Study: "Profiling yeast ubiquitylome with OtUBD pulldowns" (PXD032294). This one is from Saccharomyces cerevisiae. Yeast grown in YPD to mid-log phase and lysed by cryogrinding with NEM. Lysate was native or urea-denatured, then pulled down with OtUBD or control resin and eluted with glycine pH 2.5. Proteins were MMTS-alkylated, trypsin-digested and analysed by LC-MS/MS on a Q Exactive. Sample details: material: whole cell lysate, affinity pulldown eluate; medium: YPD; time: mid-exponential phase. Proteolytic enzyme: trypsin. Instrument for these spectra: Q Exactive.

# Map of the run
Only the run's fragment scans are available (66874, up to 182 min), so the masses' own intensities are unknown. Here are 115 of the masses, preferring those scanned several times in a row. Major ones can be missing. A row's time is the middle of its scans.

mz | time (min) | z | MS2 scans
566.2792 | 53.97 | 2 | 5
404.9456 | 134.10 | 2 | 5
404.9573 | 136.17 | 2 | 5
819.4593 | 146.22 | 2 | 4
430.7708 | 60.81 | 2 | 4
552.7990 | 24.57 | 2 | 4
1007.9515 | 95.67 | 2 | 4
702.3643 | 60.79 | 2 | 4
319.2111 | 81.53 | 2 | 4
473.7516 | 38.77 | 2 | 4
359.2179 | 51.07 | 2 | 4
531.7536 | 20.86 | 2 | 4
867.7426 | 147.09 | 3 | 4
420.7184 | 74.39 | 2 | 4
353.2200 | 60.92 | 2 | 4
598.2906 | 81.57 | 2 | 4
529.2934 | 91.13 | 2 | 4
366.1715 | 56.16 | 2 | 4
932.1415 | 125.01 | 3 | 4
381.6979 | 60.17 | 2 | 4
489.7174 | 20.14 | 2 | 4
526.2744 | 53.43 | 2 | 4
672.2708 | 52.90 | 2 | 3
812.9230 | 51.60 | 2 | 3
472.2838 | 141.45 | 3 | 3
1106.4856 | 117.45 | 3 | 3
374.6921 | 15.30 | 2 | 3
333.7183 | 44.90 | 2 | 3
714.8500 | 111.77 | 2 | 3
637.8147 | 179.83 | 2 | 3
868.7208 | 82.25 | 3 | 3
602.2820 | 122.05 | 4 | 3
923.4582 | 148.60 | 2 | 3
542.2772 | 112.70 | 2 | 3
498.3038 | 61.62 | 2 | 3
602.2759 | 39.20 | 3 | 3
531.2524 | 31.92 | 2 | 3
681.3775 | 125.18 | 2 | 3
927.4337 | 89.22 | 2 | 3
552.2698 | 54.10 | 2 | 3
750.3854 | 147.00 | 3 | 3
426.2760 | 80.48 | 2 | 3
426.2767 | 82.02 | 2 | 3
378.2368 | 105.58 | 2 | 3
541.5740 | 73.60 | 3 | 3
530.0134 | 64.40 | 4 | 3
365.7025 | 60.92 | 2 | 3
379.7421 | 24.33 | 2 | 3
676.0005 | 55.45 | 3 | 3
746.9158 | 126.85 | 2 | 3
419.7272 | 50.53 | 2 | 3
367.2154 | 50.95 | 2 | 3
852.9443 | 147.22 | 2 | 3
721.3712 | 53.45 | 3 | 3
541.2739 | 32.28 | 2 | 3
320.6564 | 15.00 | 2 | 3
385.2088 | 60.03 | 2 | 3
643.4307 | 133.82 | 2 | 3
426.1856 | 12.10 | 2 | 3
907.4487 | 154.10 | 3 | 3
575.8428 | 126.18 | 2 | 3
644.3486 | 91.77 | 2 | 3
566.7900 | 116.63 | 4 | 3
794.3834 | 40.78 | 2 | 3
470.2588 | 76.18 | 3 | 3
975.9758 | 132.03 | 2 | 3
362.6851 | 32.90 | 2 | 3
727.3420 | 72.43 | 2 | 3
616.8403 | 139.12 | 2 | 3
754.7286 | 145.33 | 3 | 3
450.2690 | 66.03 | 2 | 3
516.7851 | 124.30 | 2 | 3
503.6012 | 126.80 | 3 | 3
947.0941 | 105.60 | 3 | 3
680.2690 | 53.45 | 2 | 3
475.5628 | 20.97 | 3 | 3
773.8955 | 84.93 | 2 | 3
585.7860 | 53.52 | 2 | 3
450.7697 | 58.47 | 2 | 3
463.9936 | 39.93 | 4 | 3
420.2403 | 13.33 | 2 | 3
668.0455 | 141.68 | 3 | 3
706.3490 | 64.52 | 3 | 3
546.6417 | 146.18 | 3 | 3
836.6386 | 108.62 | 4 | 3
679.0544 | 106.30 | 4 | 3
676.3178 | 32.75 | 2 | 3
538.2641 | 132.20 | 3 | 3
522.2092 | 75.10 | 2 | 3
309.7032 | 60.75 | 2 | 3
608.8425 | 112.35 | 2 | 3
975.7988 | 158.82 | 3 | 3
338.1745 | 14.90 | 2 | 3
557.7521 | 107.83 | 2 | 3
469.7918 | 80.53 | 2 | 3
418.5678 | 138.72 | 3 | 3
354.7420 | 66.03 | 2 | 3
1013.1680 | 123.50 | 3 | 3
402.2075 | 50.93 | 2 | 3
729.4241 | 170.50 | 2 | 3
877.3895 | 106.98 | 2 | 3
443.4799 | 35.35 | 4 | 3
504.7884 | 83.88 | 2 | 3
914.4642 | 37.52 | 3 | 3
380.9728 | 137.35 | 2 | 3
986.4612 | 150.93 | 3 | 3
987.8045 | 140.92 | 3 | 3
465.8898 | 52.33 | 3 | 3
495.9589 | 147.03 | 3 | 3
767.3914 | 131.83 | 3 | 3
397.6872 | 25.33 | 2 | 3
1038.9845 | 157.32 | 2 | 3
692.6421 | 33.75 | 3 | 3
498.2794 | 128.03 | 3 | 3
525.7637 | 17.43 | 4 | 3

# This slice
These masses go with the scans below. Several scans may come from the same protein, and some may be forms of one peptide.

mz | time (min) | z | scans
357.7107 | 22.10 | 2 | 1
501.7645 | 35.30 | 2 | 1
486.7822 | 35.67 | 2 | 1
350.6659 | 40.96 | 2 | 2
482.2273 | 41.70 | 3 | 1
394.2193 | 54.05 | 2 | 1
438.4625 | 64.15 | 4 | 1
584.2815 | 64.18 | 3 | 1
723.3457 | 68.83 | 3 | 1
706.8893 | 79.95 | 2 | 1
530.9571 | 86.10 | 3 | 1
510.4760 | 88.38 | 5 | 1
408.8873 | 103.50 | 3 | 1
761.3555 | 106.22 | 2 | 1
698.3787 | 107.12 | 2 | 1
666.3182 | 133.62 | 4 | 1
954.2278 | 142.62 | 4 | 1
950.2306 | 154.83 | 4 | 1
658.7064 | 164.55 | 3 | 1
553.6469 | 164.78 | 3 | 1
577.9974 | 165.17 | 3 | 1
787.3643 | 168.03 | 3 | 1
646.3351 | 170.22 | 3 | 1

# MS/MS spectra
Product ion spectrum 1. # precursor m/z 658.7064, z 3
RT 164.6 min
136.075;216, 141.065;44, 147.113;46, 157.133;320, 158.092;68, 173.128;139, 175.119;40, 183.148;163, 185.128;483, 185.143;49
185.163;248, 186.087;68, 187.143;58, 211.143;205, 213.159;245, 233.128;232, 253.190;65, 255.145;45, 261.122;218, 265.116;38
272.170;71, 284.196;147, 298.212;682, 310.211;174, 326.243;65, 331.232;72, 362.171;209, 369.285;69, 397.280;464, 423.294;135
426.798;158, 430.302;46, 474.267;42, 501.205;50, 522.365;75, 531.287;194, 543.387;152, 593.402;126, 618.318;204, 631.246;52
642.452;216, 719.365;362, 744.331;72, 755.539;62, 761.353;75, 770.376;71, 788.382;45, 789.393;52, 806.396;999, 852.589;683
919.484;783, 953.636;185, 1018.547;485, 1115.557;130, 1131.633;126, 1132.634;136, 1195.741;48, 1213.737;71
Plausible peptides: {"NANNSFLPYTPLVLVALK": 0.99}
From: Protein PSP1 (PSP1, P50896)
Fragment ions: {"y1": 147.113, "y3": 331.232, "y4": 430.302, "y5": 543.387, "y6": 642.452, "y7": 755.539, "y8": 852.589, "y8^2+": 426.798, "y9": 953.636, "y11": 1213.737, "b2": 186.087, "b5": 501.205, "b7": 761.353, "y11-H2O": 1195.741, "b6-NH3": 631.246, "b7-NH3": 744.331, "a2": 158.092, "int LVA": 284.196, "int PLV": 310.211, "int LVL": 326.243, "int PYT": 362.171, "int LVAL": 397.280, "int PLVL": 423.294, "int PLVLV": 522.365, "int PLVLVA": 593.402, "Y immonium": 136.075}

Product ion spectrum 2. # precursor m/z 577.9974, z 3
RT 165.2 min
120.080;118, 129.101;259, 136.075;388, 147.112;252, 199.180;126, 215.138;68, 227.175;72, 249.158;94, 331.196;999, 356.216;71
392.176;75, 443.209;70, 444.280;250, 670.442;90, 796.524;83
Plausible peptides: {"LYDVVELTELIIPSK": 0.90}
From: Protein PSP1 (PSP1, P50896)
Fragment ions: {"y1": 147.112, "y3": 331.196, "y4": 444.280, "y6": 670.442, "b3": 392.176, "y1-H2O": 129.101, "a2": 249.158, "int LI-CO": 199.180, "int LT": 215.138, "int LI": 227.175, "int ELI": 356.216, "int DVVE": 443.209, "Y immonium": 136.075}

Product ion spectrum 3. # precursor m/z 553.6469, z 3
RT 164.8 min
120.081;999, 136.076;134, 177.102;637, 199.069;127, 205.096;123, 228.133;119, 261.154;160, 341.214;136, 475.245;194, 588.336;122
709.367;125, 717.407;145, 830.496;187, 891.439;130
Plausible peptides: {"GFNLLFHLETILGGK": 0.90}
From: Leucine aminopeptidase 2 (LAP2, Q10740)
Fragment ions: {"y3": 261.154, "y7": 717.407, "y8": 830.496, "b2": 205.096, "a2": 177.102, "int NL": 228.133, "F immonium": 120.081}

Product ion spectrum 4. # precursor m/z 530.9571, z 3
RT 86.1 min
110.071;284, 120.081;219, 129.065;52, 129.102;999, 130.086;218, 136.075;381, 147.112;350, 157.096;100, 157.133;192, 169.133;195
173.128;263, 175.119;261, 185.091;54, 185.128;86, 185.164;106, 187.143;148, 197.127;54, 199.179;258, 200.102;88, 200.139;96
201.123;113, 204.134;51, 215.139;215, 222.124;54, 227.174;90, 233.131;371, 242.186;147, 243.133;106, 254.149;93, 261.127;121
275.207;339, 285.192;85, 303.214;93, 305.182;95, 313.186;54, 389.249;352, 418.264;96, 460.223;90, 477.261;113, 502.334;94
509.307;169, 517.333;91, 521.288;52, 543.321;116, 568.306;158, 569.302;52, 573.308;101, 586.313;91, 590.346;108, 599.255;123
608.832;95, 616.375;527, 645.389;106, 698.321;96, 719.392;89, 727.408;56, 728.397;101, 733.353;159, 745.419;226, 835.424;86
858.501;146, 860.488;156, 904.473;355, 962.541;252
Plausible peptides: {"KIENTM[Oxidation]LENITLR": 0.99}
From: DNA-directed RNA polymerase II subunit RPB1 (RPO21, P04050)
Fragment ions: {"y1": 175.119, "y3": 389.249, "y4": 502.334, "y5": 616.375, "y6": 745.419, "y7": 858.501, "b2": 242.186, "b5": 586.313, "b6": 733.353, "y6-H2O": 727.408, "y6-NH3": 728.397, "b5-H2O": 568.306}

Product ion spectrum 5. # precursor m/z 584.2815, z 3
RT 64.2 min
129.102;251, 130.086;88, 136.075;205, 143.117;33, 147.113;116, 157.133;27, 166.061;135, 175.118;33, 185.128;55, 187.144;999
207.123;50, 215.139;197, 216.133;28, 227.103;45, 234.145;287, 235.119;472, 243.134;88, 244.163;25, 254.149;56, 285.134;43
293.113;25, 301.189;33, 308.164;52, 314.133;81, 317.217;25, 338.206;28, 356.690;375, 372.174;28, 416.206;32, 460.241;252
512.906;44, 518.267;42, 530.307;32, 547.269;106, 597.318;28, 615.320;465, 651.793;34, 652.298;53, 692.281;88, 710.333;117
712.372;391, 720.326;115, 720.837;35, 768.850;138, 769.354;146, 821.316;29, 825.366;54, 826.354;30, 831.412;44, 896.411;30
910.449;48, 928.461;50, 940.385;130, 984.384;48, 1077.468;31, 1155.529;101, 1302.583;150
Plausible peptides: {"TLPHFSKDDYSPESK": 0.99}
From: DNA-directed RNA polymerase II subunit RPB1 (RPO21, P04050)
Fragment ions: {"y1": 147.113, "y2": 234.145, "y4": 460.241, "y5": 547.269, "y6": 710.333, "y7": 825.366, "y8": 940.385, "y10": 1155.529, "y11": 1302.583, "y11^2+": 651.793, "y12^2+": 720.326, "y13^2+": 768.850, "y13^3+": 512.906, "b2": 215.139, "y1-H2O": 129.102, "y1-NH3": 130.086, "y2-H2O": 216.133, "a2": 187.144, "int PH-CO": 207.123, "int PE": 227.103, "int PH": 235.119, "int HF": 285.134, "int SPE": 314.133, "Y immonium": 136.075, "y11^2+ M+1": 652.298, "y13^2+ M+1": 769.354}

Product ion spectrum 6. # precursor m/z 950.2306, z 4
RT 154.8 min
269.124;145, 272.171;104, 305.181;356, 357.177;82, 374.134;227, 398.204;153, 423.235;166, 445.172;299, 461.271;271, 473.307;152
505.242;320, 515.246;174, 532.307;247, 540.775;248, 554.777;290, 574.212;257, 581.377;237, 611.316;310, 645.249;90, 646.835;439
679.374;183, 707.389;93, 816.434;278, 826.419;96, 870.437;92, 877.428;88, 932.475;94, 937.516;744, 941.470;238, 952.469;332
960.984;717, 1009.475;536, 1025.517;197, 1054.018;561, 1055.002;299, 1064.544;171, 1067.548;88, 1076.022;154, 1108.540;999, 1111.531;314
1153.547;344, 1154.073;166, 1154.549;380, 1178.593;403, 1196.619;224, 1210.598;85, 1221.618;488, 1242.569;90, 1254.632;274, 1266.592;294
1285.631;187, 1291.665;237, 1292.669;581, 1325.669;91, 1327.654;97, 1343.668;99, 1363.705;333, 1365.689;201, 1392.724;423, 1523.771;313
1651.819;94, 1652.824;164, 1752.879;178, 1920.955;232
Plausible peptides: {"SVVHPGEM[Oxidation]VGVLAAQSIGEPATQMTLNTFHFAGVASK": 0.99}
From: DNA-directed RNA polymerase II subunit RPB1 (RPO21, P04050)
Fragment ions: {"y3": 305.181, "y5": 461.271, "y6": 532.307, "y7": 679.374, "y8": 816.434, "y10": 1064.544, "y11": 1178.593, "y12": 1291.665, "y13": 1392.724, "y14": 1523.771, "y15": 1651.819, "y15^2+": 826.419, "y16": 1752.879, "y18": 1920.955, "y18^2+": 960.984, "y19^2+": 1025.517, "y20^2+": 1054.018, "y22^2+": 1154.073, "b4": 423.235, "b9": 952.469, "b10": 1009.475, "b10^2+": 505.242, "b11": 1108.540, "b11^2+": 554.777, "b12": 1221.618, "b12^2+": 611.316, "b13": 1292.669, "b13^2+": 646.835, "b14": 1363.705, "int PATQ": 398.204, "y15 M+1": 1652.824}

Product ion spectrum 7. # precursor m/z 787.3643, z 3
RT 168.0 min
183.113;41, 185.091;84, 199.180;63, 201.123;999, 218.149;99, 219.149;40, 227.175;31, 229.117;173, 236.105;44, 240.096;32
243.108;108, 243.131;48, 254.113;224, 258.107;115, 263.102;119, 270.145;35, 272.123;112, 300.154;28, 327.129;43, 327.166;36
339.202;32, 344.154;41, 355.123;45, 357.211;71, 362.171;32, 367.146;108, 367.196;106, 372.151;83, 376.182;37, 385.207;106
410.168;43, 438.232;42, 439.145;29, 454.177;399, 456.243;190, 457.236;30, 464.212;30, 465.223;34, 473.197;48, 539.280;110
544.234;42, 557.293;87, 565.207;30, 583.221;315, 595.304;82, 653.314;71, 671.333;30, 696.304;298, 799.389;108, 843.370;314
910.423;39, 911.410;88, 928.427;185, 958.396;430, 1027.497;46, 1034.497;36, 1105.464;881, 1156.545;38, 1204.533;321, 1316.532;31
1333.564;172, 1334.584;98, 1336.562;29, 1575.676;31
Plausible peptides: {"DLPSSIATNQEVFDFLESC[Methylthio]AK": 0.99}
From: Homocitrate dehydratase, mitochondrial (ACO2, P39533)
Fragment ions: {"y2": 218.149, "y3": 367.146, "y4": 454.177, "y5": 583.221, "y6": 696.304, "y7": 843.370, "y8": 958.396, "y9": 1105.464, "y10": 1204.533, "y11": 1333.564, "y13": 1575.676, "b2": 229.117, "b10": 1027.497, "b11": 1156.545, "y5-H2O": 565.207, "y9-H2O^2+": 544.234, "b6-H2O": 595.304, "a2": 201.123, "int PS": 185.091, "int QE-H2O": 240.096, "int NQ": 243.108, "int LE": 243.131, "int PSS-H2O": 254.113, "int QE": 258.107, "int FD": 263.102, "int PSS": 272.123, "int TNQ": 344.154, "int VFD": 362.171, "int NQE": 372.151, "int EVF": 376.182, "int LPSS": 385.207, "int FDF": 410.168, "int PSSIA": 456.243, "int TNQE": 473.197, "int PSSIAT": 557.293}

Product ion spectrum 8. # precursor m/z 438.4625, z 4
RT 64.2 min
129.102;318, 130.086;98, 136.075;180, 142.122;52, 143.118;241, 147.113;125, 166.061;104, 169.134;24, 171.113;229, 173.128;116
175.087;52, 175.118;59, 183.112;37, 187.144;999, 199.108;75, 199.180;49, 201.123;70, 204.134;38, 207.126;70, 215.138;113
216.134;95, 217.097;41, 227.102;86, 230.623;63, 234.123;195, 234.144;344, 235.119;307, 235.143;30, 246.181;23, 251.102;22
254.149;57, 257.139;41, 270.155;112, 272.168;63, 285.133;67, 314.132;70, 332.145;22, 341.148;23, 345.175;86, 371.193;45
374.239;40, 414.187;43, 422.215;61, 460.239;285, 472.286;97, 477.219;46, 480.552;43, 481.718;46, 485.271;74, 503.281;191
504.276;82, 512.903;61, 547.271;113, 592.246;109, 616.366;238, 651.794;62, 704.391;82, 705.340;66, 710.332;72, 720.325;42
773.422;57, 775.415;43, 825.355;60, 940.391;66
Same neutral mass as scan 5, in a different charge state and at about the same time. Shared peaks include scan 5's y4, y5, y6, y7, y8, y11^2+, y12^2+ and y13^3+.
Plausible peptides: {"TLPHFSKDDYSPESK": 0.99}
From: DNA-directed RNA polymerase II subunit RPB1 (RPO21, P04050)
Fragment ions: {"y1": 147.113, "y2": 234.144, "y4": 460.239, "y4^2+": 230.623, "y5": 547.271, "y6": 710.332, "y7": 825.355, "y8": 940.391, "y11^2+": 651.794, "y12^2+": 720.325, "y12^3+": 480.552, "y13^3+": 512.903, "b2": 215.138, "y1-H2O": 129.102, "y1-NH3": 130.086, "y2-H2O": 216.134, "y3-H2O": 345.175, "a2": 187.144, "int PE-CO": 199.108, "int PH-CO": 207.126, "int PE": 227.102, "int PH": 235.119, "int YS": 251.102, "int HF-CO": 257.139, "int HF": 285.133, "int SPE": 314.132, "Y immonium": 136.075}

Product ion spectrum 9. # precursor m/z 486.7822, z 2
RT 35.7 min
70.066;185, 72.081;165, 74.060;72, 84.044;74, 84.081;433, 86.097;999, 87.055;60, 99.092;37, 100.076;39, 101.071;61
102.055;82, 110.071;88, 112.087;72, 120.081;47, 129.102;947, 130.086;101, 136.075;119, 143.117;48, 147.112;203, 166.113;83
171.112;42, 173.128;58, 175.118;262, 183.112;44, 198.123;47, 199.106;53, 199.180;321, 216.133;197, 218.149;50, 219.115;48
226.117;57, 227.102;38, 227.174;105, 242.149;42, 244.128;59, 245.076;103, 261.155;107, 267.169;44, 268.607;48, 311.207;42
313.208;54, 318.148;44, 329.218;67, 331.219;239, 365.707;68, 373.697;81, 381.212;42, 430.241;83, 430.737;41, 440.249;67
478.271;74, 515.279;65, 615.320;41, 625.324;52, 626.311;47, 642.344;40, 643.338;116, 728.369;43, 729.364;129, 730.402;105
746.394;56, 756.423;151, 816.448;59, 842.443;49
Plausible peptides: {"LLNSVDRR": 0.95}
From: Leucine aminopeptidase 2 (LAP2, Q10740)
Fragment ions: {"y1": 175.118, "y2": 331.219, "y6": 746.394, "y6^2+": 373.697, "y7^2+": 430.241, "b2": 227.174, "b6": 642.344, "y2-H2O": 313.208, "y5-NH3": 615.320, "y6-NH3": 729.364, "y7-NH3": 842.443, "b6-NH3": 625.324, "a2": 199.180, "prec-NH3^2+": 478.271, "V immonium": 72.081, "L/I immonium": 86.097, "N immonium": 87.055, "R-NH3 immonium": 112.087}

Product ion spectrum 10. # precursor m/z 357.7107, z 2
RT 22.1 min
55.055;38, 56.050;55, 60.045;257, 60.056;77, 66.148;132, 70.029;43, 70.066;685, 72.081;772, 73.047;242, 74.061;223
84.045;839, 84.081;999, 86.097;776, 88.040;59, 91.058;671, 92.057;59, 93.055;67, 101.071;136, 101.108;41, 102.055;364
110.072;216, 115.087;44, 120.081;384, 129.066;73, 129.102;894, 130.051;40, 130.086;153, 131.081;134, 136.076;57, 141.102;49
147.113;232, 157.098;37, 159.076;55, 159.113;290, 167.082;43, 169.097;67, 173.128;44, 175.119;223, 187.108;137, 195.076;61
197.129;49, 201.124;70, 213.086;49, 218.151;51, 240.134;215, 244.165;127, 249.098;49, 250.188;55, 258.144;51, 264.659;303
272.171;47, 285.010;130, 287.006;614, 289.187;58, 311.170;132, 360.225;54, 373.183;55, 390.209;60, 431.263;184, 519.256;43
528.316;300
Plausible peptides: {"VSPAAAAK": 0.99}
From: Small ribosomal subunit protein eS26B (RPS26B, P39939)
Fragment ions: {"y1": 147.113, "y2": 218.151, "y3": 289.187, "y4": 360.225, "y5": 431.263, "y6": 528.316, "y6^2+": 264.659, "b2": 187.108, "y1-H2O": 129.102, "y1-NH3": 130.086, "y2-NH3": 201.124, "b2-H2O": 169.097, "a2": 159.113, "int PAA": 240.134, "int PAAA": 311.170, "S immonium": 60.045, "P immonium": 70.066, "V immonium": 72.081, "K-NH3 immonium": 84.081, "K immonium": 101.108}

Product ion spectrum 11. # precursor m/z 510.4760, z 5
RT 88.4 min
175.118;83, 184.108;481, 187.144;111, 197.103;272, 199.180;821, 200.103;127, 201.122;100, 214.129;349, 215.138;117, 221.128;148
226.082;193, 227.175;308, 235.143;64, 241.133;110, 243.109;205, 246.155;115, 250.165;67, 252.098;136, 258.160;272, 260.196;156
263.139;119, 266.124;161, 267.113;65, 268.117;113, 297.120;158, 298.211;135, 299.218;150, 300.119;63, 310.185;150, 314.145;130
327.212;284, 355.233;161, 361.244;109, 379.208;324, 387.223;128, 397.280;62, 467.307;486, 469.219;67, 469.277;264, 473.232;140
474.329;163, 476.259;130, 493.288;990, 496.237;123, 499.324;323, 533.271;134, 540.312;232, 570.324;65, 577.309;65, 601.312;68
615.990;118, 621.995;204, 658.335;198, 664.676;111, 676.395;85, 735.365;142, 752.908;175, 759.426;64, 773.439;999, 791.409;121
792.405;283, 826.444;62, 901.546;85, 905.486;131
Plausible peptides: {"IIQNAQQTFHIDHTKPSDLTIK": 0.99}
From: DNA-directed RNA polymerase II subunit RPB1 (RPO21, P04050)
Fragment ions: {"y2": 260.196, "y3": 361.244, "y4": 474.329, "y7": 773.439, "y7^2+": 387.223, "y10^2+": 570.324, "y13^2+": 752.908, "y14^2+": 826.444, "b2": 227.175, "b3": 355.233, "b4": 469.277, "b5": 540.312, "a2": 199.180, "int PSD": 300.119, "int QNA": 314.145}

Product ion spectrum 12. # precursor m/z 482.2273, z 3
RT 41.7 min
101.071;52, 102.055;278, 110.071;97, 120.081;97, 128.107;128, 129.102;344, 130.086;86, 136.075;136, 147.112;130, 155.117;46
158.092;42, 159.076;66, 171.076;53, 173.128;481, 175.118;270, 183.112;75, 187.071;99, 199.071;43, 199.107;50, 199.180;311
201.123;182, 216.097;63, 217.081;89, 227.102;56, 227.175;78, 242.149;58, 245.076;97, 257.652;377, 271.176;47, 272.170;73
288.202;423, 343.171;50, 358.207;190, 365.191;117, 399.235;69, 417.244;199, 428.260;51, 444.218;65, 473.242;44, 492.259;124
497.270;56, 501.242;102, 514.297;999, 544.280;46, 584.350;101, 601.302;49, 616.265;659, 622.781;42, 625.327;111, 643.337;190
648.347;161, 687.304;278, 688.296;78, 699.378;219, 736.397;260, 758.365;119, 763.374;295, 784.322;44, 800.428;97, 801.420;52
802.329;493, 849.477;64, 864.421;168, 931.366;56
Plausible peptides: {"DRATGDADEPELR": 0.99}
From: DNA-directed RNA polymerase II subunit RPB1 (RPO21, P04050)
Fragment ions: {"y1": 175.118, "y2": 288.202, "y3": 417.244, "y4": 514.297, "y4^2+": 257.652, "y5": 643.337, "y6": 758.365, "b3": 343.171, "b4": 444.218, "b5": 501.242, "b6": 616.265, "b7": 687.304, "b8": 802.329, "b9": 931.366, "y1-NH3": 158.092, "y2-NH3": 271.176, "y3-H2O": 399.235, "y4-NH3": 497.270, "y5-H2O": 625.327, "b8-H2O": 784.322, "a5": 473.242, "int TG": 159.076, "int DA": 187.071, "int EP-CO": 199.107, "int DE-CO": 217.081, "int EP": 227.102, "int DE": 245.076, "E immonium": 102.055}

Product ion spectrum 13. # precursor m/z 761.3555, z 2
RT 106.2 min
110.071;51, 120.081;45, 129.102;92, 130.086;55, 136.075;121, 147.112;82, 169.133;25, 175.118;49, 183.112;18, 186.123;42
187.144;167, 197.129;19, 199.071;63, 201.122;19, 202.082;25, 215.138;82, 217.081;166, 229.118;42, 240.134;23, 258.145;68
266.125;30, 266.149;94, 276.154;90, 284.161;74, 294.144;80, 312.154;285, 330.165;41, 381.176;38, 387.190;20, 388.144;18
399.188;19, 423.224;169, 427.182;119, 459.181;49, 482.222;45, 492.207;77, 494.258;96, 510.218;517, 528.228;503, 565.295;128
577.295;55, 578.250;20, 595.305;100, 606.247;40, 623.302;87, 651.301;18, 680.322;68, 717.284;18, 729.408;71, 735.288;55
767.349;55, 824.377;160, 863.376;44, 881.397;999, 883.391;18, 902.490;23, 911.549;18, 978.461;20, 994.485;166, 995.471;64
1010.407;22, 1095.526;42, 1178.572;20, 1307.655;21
Plausible peptides: {"[Gln->pyro-Glu]-QSLDTIGGSDAAFEK": 0.99}
From: DNA-directed RNA polymerase II subunit RPB1 (RPO21, P04050)
Fragment ions: {"y1": 147.112, "y2": 276.154, "y3": 423.224, "y4": 494.258, "y5": 565.295, "y6": 680.322, "y7": 767.349, "y8": 824.377, "y9": 881.397, "y10": 994.485, "y11": 1095.526, "b2": 199.071, "b3": 312.154, "b4": 427.182, "b5": 528.228, "y1-H2O": 129.102, "y1-NH3": 130.086, "y2-H2O": 258.145, "b3-H2O": 294.144, "b5-H2O": 510.218, "b6-H2O": 623.302, "a3": 284.161, "a4": 399.188, "int SL-H2O": 183.112, "int TI-CO": 187.144, "int TI-H2O": 197.129, "int SL": 201.122, "int GGS": 202.082, "int TI": 215.138, "int DT": 217.081, "int LD": 229.118, "int LDT": 330.165, "F immonium": 120.081}

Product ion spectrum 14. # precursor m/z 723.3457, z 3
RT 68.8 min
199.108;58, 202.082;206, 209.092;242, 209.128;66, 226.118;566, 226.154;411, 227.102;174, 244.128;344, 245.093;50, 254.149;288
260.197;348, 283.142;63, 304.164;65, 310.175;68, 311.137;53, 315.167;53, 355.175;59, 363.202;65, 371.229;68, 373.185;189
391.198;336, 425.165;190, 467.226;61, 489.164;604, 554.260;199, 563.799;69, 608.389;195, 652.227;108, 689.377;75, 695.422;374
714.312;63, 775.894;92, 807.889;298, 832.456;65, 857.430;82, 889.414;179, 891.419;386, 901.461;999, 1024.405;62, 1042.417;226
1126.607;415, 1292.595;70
Plausible peptides: {"DKFYPEM[Oxidation]DPKPDSNVEIK": 0.90}
From: Homocitrate dehydratase, mitochondrial (ACO2, P39533)
Fragment ions: {"y2": 260.197, "y6": 689.377, "y8": 901.461, "y10": 1126.607, "y10^2+": 563.799, "y14^2+": 807.889, "y15^2+": 889.414, "b2": 244.128, "b3": 391.198, "b4": 554.260, "b8": 1042.417, "y3-H2O": 371.229, "b2-H2O": 226.118, "b2-NH3": 227.102, "b3-H2O": 373.185, "b8-H2O": 1024.405, "a3": 363.202, "int SN": 202.082, "int PK": 226.154, "int FY-CO": 283.142, "int FY": 311.137, "int PEM[Oxidation]D": 489.164, "int PEM[Oxidation]DPK": 714.312}

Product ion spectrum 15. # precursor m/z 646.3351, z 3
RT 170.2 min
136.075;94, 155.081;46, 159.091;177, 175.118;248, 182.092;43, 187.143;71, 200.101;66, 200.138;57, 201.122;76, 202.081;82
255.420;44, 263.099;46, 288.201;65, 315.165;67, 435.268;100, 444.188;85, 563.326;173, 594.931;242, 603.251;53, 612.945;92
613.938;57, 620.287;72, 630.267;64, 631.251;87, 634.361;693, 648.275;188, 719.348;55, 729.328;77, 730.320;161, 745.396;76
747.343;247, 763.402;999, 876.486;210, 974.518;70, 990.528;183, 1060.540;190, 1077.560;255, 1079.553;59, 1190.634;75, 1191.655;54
Plausible peptides: {"QAFDWVLSNIEAQFLR": 0.99}
From: DNA-directed RNA polymerase II subunit RPB1 (RPO21, P04050)
Fragment ions: {"y1": 175.118, "y2": 288.201, "y3": 435.268, "y4": 563.326, "y5": 634.361, "y6": 763.402, "y7": 876.486, "y8": 990.528, "y9": 1077.560, "y10": 1190.634, "b2": 200.101, "b5": 648.275, "b6": 747.343, "y6-H2O": 745.396, "y9-NH3": 1060.540, "b2-H2O": 182.092, "b4-H2O": 444.188, "b5-H2O": 630.267, "b5-NH3": 631.251, "b6-H2O": 729.328, "b6-NH3": 730.320, "a6": 719.348, "int LS": 201.122, "int SN": 202.081, "int FD": 263.099, "int LSN": 315.165, "W immonium": 159.091}

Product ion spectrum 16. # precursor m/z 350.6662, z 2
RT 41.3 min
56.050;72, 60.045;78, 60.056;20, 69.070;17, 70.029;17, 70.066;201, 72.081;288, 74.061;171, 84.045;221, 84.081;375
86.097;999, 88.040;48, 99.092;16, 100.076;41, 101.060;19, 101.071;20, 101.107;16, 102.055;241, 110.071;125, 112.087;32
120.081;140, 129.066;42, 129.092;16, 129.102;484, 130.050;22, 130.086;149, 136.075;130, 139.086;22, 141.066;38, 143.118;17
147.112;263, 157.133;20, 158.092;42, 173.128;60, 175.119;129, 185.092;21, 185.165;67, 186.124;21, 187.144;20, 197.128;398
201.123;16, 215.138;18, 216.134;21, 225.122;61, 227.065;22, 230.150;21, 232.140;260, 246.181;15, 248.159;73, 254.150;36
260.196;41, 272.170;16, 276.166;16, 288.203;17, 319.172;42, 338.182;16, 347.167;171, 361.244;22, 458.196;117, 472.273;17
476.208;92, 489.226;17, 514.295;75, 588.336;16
Plausible peptides: not identified

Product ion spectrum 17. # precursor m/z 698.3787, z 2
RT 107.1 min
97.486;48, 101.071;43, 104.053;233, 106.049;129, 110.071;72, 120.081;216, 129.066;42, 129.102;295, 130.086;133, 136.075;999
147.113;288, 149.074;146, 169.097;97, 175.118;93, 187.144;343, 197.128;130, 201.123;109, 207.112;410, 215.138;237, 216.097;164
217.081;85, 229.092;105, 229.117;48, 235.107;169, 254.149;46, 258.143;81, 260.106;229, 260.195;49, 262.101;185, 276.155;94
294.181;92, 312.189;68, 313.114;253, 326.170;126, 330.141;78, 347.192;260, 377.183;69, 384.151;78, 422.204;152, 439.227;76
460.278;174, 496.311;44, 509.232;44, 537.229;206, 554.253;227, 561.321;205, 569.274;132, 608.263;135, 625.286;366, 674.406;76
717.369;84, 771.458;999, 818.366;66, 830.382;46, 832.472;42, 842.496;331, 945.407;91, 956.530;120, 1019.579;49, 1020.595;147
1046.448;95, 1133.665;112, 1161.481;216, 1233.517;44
Plausible peptides: {"[Gln->pyro-Glu]-QITNNAPLTLAEK": 0.99}
From: Homocitrate dehydratase, mitochondrial (ACO2, P39533)
Fragment ions: {"y1": 147.113, "y2": 276.155, "y3": 347.192, "y4": 460.278, "y5": 561.321, "y6": 674.406, "y7": 771.458, "y8": 842.496, "y9": 956.530, "b3": 326.170, "b5": 554.253, "b6": 625.286, "y1-H2O": 129.102, "y1-NH3": 130.086, "y2-H2O": 258.143, "b2-H2O": 207.112, "b4-H2O": 422.204, "b5-NH3": 537.229, "b6-NH3": 608.263, "a2": 197.128, "int AP": 169.097, "int IT-CO": 187.144, "int IT": 215.138, "int TN": 216.097, "int NN": 229.092, "int PLT-H2O": 294.181, "int PLT": 312.189, "int TNN": 330.141, "int PLTLA": 496.311, "Q immonium": 101.071}

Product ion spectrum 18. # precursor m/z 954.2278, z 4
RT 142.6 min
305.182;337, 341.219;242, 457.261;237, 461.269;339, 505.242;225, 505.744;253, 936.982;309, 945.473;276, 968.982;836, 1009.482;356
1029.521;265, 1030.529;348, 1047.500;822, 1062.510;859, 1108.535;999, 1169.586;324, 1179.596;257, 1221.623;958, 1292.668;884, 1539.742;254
Relative to scan 6, the neutral mass is about 15.99 Da heavier. Shared peaks include that scan's b10, b10^2+, b11, b12, b13, y3 and y5. Moved by the same mass, divided by the ion's charge: that scan's y14 to 1539.742, y18^2+ to 968.982.
Plausible peptides: {"SVVHPGEM[Oxidation]VGVLAAQSIGEPATQM[Oxidation]TLNTFHFAGVASK": 0.60}
From: DNA-directed RNA polymerase II subunit RPB1 (RPO21, P04050), if the peptide is right
Fragment ions: {"y3": 305.182, "y5": 461.269, "y14": 1539.742, "y18^2+": 968.982, "b10": 1009.482, "b10^2+": 505.242, "b11": 1108.535, "b12": 1221.623, "b13": 1292.668, "y18-CH4SO^2+": 936.982, "b10-CH4SO": 945.473, "int GVLA": 341.219, "b10^2+ M+1": 505.744}

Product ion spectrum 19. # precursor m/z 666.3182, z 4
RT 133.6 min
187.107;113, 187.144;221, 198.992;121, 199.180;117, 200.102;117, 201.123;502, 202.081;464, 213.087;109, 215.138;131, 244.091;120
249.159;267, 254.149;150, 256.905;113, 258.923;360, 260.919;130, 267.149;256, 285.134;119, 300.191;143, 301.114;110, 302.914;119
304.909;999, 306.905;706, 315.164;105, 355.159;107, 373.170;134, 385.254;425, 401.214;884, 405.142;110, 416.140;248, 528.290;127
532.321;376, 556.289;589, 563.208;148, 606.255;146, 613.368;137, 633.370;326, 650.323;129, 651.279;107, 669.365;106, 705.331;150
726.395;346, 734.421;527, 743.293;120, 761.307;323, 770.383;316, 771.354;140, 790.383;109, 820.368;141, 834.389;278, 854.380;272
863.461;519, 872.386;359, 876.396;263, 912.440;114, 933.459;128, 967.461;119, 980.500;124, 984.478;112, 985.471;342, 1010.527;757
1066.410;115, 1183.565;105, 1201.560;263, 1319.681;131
Plausible peptides: {"HFSALIGWSDLQNSIDSM[Oxidation]KDPER": 0.60}
From: Leucine aminopeptidase 2 (LAP2, Q10740), if the peptide is right
Fragment ions: {"y3": 401.214, "b2": 285.134, "b5": 556.289, "b6": 669.365, "b7": 726.395, "a5": 528.290, "prec-CH4SO^4+": 650.323}

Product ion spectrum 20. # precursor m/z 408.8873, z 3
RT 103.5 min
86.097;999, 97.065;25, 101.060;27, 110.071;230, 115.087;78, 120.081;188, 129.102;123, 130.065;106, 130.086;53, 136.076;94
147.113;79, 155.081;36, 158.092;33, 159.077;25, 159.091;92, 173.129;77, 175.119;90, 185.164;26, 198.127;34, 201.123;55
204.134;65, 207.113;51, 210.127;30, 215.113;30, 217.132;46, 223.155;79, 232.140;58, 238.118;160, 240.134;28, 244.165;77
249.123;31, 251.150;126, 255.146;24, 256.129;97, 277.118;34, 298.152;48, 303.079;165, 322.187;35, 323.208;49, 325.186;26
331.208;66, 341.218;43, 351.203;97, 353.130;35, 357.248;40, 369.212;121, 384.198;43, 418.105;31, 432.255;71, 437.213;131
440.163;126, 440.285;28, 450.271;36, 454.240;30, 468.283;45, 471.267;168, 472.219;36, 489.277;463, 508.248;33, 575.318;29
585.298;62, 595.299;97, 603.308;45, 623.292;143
Plausible peptides: {"HLADWLGTVGR": 0.99}
From: Leucine aminopeptidase 2 (LAP2, Q10740)
Fragment ions: {"y1": 175.119, "y2": 232.140, "y3": 331.208, "y4": 432.255, "y5": 489.277, "b2": 251.150, "b3": 322.187, "b4": 437.213, "b5": 623.292, "y1-NH3": 158.092, "y2-NH3": 215.113, "y5-H2O": 471.267, "a2": 223.155, "a5": 595.299, "int GT": 159.077, "int TV-CO": 173.129, "int TV": 201.123, "int DWLG": 472.219, "L/I immonium": 86.097, "H immonium": 110.071, "W immonium": 159.091}

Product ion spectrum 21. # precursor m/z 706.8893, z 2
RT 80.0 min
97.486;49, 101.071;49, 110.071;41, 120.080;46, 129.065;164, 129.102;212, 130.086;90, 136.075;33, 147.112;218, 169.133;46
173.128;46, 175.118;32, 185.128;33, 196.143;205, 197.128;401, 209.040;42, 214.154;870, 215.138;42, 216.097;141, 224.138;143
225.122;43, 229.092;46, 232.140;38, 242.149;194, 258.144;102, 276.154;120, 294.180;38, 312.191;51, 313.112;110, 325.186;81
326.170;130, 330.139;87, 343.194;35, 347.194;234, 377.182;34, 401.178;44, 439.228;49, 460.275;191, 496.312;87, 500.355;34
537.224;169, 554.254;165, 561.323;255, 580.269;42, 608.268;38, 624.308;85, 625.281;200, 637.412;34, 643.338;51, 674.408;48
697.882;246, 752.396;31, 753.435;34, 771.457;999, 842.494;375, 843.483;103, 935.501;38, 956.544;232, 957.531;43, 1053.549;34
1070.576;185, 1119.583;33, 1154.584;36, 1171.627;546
Compared with scan 17, the neutral mass is about 17.02 Da heavier. The peaks in common include that scan's y2, y3, y4, y5, y6, y7, y8 and y9. Moved by the same mass: scan 17's b3 to 343.194.
Plausible peptides: {"QITNNAPLTLAEK": 0.99}
From: Homocitrate dehydratase, mitochondrial (ACO2, P39533)
Fragment ions: {"y1": 147.112, "y2": 276.154, "y3": 347.194, "y4": 460.275, "y5": 561.323, "y6": 674.408, "y7": 771.457, "y8": 842.494, "y9": 956.544, "y10": 1070.576, "y11": 1171.627, "b2": 242.149, "b3": 343.194, "y1-H2O": 129.102, "y1-NH3": 130.086, "y2-H2O": 258.144, "y10-NH3": 1053.549, "b2-H2O": 224.138, "b2-NH3": 225.122, "b3-H2O": 325.186, "b3-NH3": 326.170, "b4-H2O": 439.228, "b5-NH3": 554.254, "b6-H2O": 624.308, "a1": 101.071, "a2": 214.154, "prec-H2O^2+": 697.882, "int LA": 185.128, "int IT-H2O": 197.128, "int IT": 215.138, "int TN": 216.097, "int NN": 229.092, "int PLT-H2O": 294.180, "int PLT": 312.191, "int TNN": 330.139, "int TNNA": 401.178, "int PLTLA": 496.312}

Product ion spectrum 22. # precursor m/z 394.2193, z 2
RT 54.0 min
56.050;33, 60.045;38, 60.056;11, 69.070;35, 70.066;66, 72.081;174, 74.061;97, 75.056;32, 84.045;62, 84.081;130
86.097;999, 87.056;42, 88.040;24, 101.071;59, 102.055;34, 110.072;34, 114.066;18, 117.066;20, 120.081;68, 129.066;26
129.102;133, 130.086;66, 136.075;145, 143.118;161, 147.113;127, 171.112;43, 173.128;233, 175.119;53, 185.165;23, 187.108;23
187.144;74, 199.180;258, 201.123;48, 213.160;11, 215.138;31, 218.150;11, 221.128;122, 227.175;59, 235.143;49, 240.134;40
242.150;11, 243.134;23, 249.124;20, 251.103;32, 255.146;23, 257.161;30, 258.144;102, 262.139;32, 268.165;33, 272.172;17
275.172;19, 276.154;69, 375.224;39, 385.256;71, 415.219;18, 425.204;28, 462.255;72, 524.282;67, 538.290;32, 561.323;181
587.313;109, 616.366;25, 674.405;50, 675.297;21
Plausible peptides: {"SLSDLPR": 0.90}
From: Protein PSP1 (PSP1, P50896)
Fragment ions: {"y1": 175.119, "y2": 272.172, "y3": 385.256, "y5": 587.313, "b2": 201.123, "y2-NH3": 255.146, "a1": 60.045, "a2": 173.128, "P immonium": 70.066, "L/I immonium": 86.097, "D immonium": 88.040}

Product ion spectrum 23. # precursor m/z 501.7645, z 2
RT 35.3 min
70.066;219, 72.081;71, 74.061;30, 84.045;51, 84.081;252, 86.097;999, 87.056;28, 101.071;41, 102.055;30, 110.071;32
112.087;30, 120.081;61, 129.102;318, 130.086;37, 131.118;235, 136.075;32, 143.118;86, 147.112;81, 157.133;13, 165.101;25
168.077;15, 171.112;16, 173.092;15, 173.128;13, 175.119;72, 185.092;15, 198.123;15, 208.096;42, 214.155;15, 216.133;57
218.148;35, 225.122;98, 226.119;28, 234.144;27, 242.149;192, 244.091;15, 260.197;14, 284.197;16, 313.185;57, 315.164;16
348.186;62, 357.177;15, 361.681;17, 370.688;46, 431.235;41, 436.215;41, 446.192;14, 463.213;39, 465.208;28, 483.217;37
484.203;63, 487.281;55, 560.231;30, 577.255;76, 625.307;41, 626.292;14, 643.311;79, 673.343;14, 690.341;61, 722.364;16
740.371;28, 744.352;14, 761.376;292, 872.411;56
Plausible peptides: {"LQALNDNSK": 0.99}
From: Protein PSP1 (PSP1, P50896)
Fragment ions: {"y1": 147.112, "y2": 234.144, "y3": 348.186, "y4": 463.213, "y5": 577.255, "y6": 690.341, "y7": 761.376, "b2": 242.149, "b3": 313.185, "y1-H2O": 129.102, "y1-NH3": 130.086, "y2-H2O": 216.133, "y5-NH3": 560.231, "y7-NH3": 744.352, "y8-NH3": 872.411, "y8-H2O^2+": 436.215, "b2-NH3": 225.122, "a2": 214.155, "Q-NH3 immonium": 84.045, "K-NH3 immonium": 84.081, "L/I immonium": 86.097, "N immonium": 87.056, "Q immonium": 101.071}

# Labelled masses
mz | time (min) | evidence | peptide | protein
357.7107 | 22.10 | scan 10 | VSPAAAAK | RPS26B
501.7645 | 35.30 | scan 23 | LQALNDNSK | PSP1
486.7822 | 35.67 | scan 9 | LLNSVDRR | LAP2
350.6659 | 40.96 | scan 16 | unknown | -
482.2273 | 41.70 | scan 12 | DRATGDADEPELR | RPO21
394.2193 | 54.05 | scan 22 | SLSDLPR | PSP1
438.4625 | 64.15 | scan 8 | TLPHFSKDDYSPESK | RPO21
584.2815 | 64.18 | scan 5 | TLPHFSKDDYSPESK | RPO21
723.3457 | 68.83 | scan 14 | DKFYPEM[Oxidation]DPKPDSNVEIK | ACO2
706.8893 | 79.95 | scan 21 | QITNNAPLTLAEK | ACO2
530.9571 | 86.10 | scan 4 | KIENTM[Oxidation]LENITLR | RPO21
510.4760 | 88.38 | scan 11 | IIQNAQQTFHIDHTKPSDLTIK | RPO21
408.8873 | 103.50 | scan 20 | HLADWLGTVGR | LAP2
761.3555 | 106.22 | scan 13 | [Gln->pyro-Glu]-QSLDTIGGSDAAFEK | RPO21
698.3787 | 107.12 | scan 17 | [Gln->pyro-Glu]-QITNNAPLTLAEK | ACO2
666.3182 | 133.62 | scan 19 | HFSALIGWSDLQNSIDSM[Oxidation]KDPER (uncertain) | LAP2, if the peptide is right
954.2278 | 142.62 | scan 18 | SVVHPGEM[Oxidation]VGVLAAQSIGEPATQM[Oxidation]TLNTFHFAGVASK (uncertain) | RPO21, if the peptide is right
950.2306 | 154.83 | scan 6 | SVVHPGEM[Oxidation]VGVLAAQSIGEPATQMTLNTFHFAGVASK | RPO21
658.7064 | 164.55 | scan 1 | NANNSFLPYTPLVLVALK | PSP1
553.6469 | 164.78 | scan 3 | GFNLLFHLETILGGK | LAP2
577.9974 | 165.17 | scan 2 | LYDVVELTELIIPSK | PSP1
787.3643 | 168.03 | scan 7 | DLPSSIATNQEVFDFLESC[Methylthio]AK | ACO2
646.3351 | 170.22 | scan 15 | QAFDWVLSNIEAQFLR | RPO21

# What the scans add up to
- Scans 1, 2, 22 and 23: 4 peptides of Protein PSP1 (PSP1, P50896). These scans cover residues 34-40, 529-546, 639-653 and 686-694 of its 841 residues.
- Scans 3, 9 and 20: 3 peptides of Leucine aminopeptidase 2 (LAP2, Q10740). These scans cover residues 432-446, 617-627 and 637-644 of its 671 residues. Scan 19 may belong here too.
- Scans 4, 5, 6, 8, 11, 12, 13 and 15: 7 peptides of DNA-directed RNA polymerase II subunit RPB1 (RPO21, P04050). These scans cover residues 188-200, 783-797, 881-895, 963-984, 1040-1092 and 1262-1274 of its 1733 residues. Scan 18 may belong here too.
- Scans 7, 14, 17 and 21: 3 peptides of Homocitrate dehydratase, mitochondrial (ACO2, P39533). These scans cover residues 47-59, 136-156 and 544-561 of its 789 residues.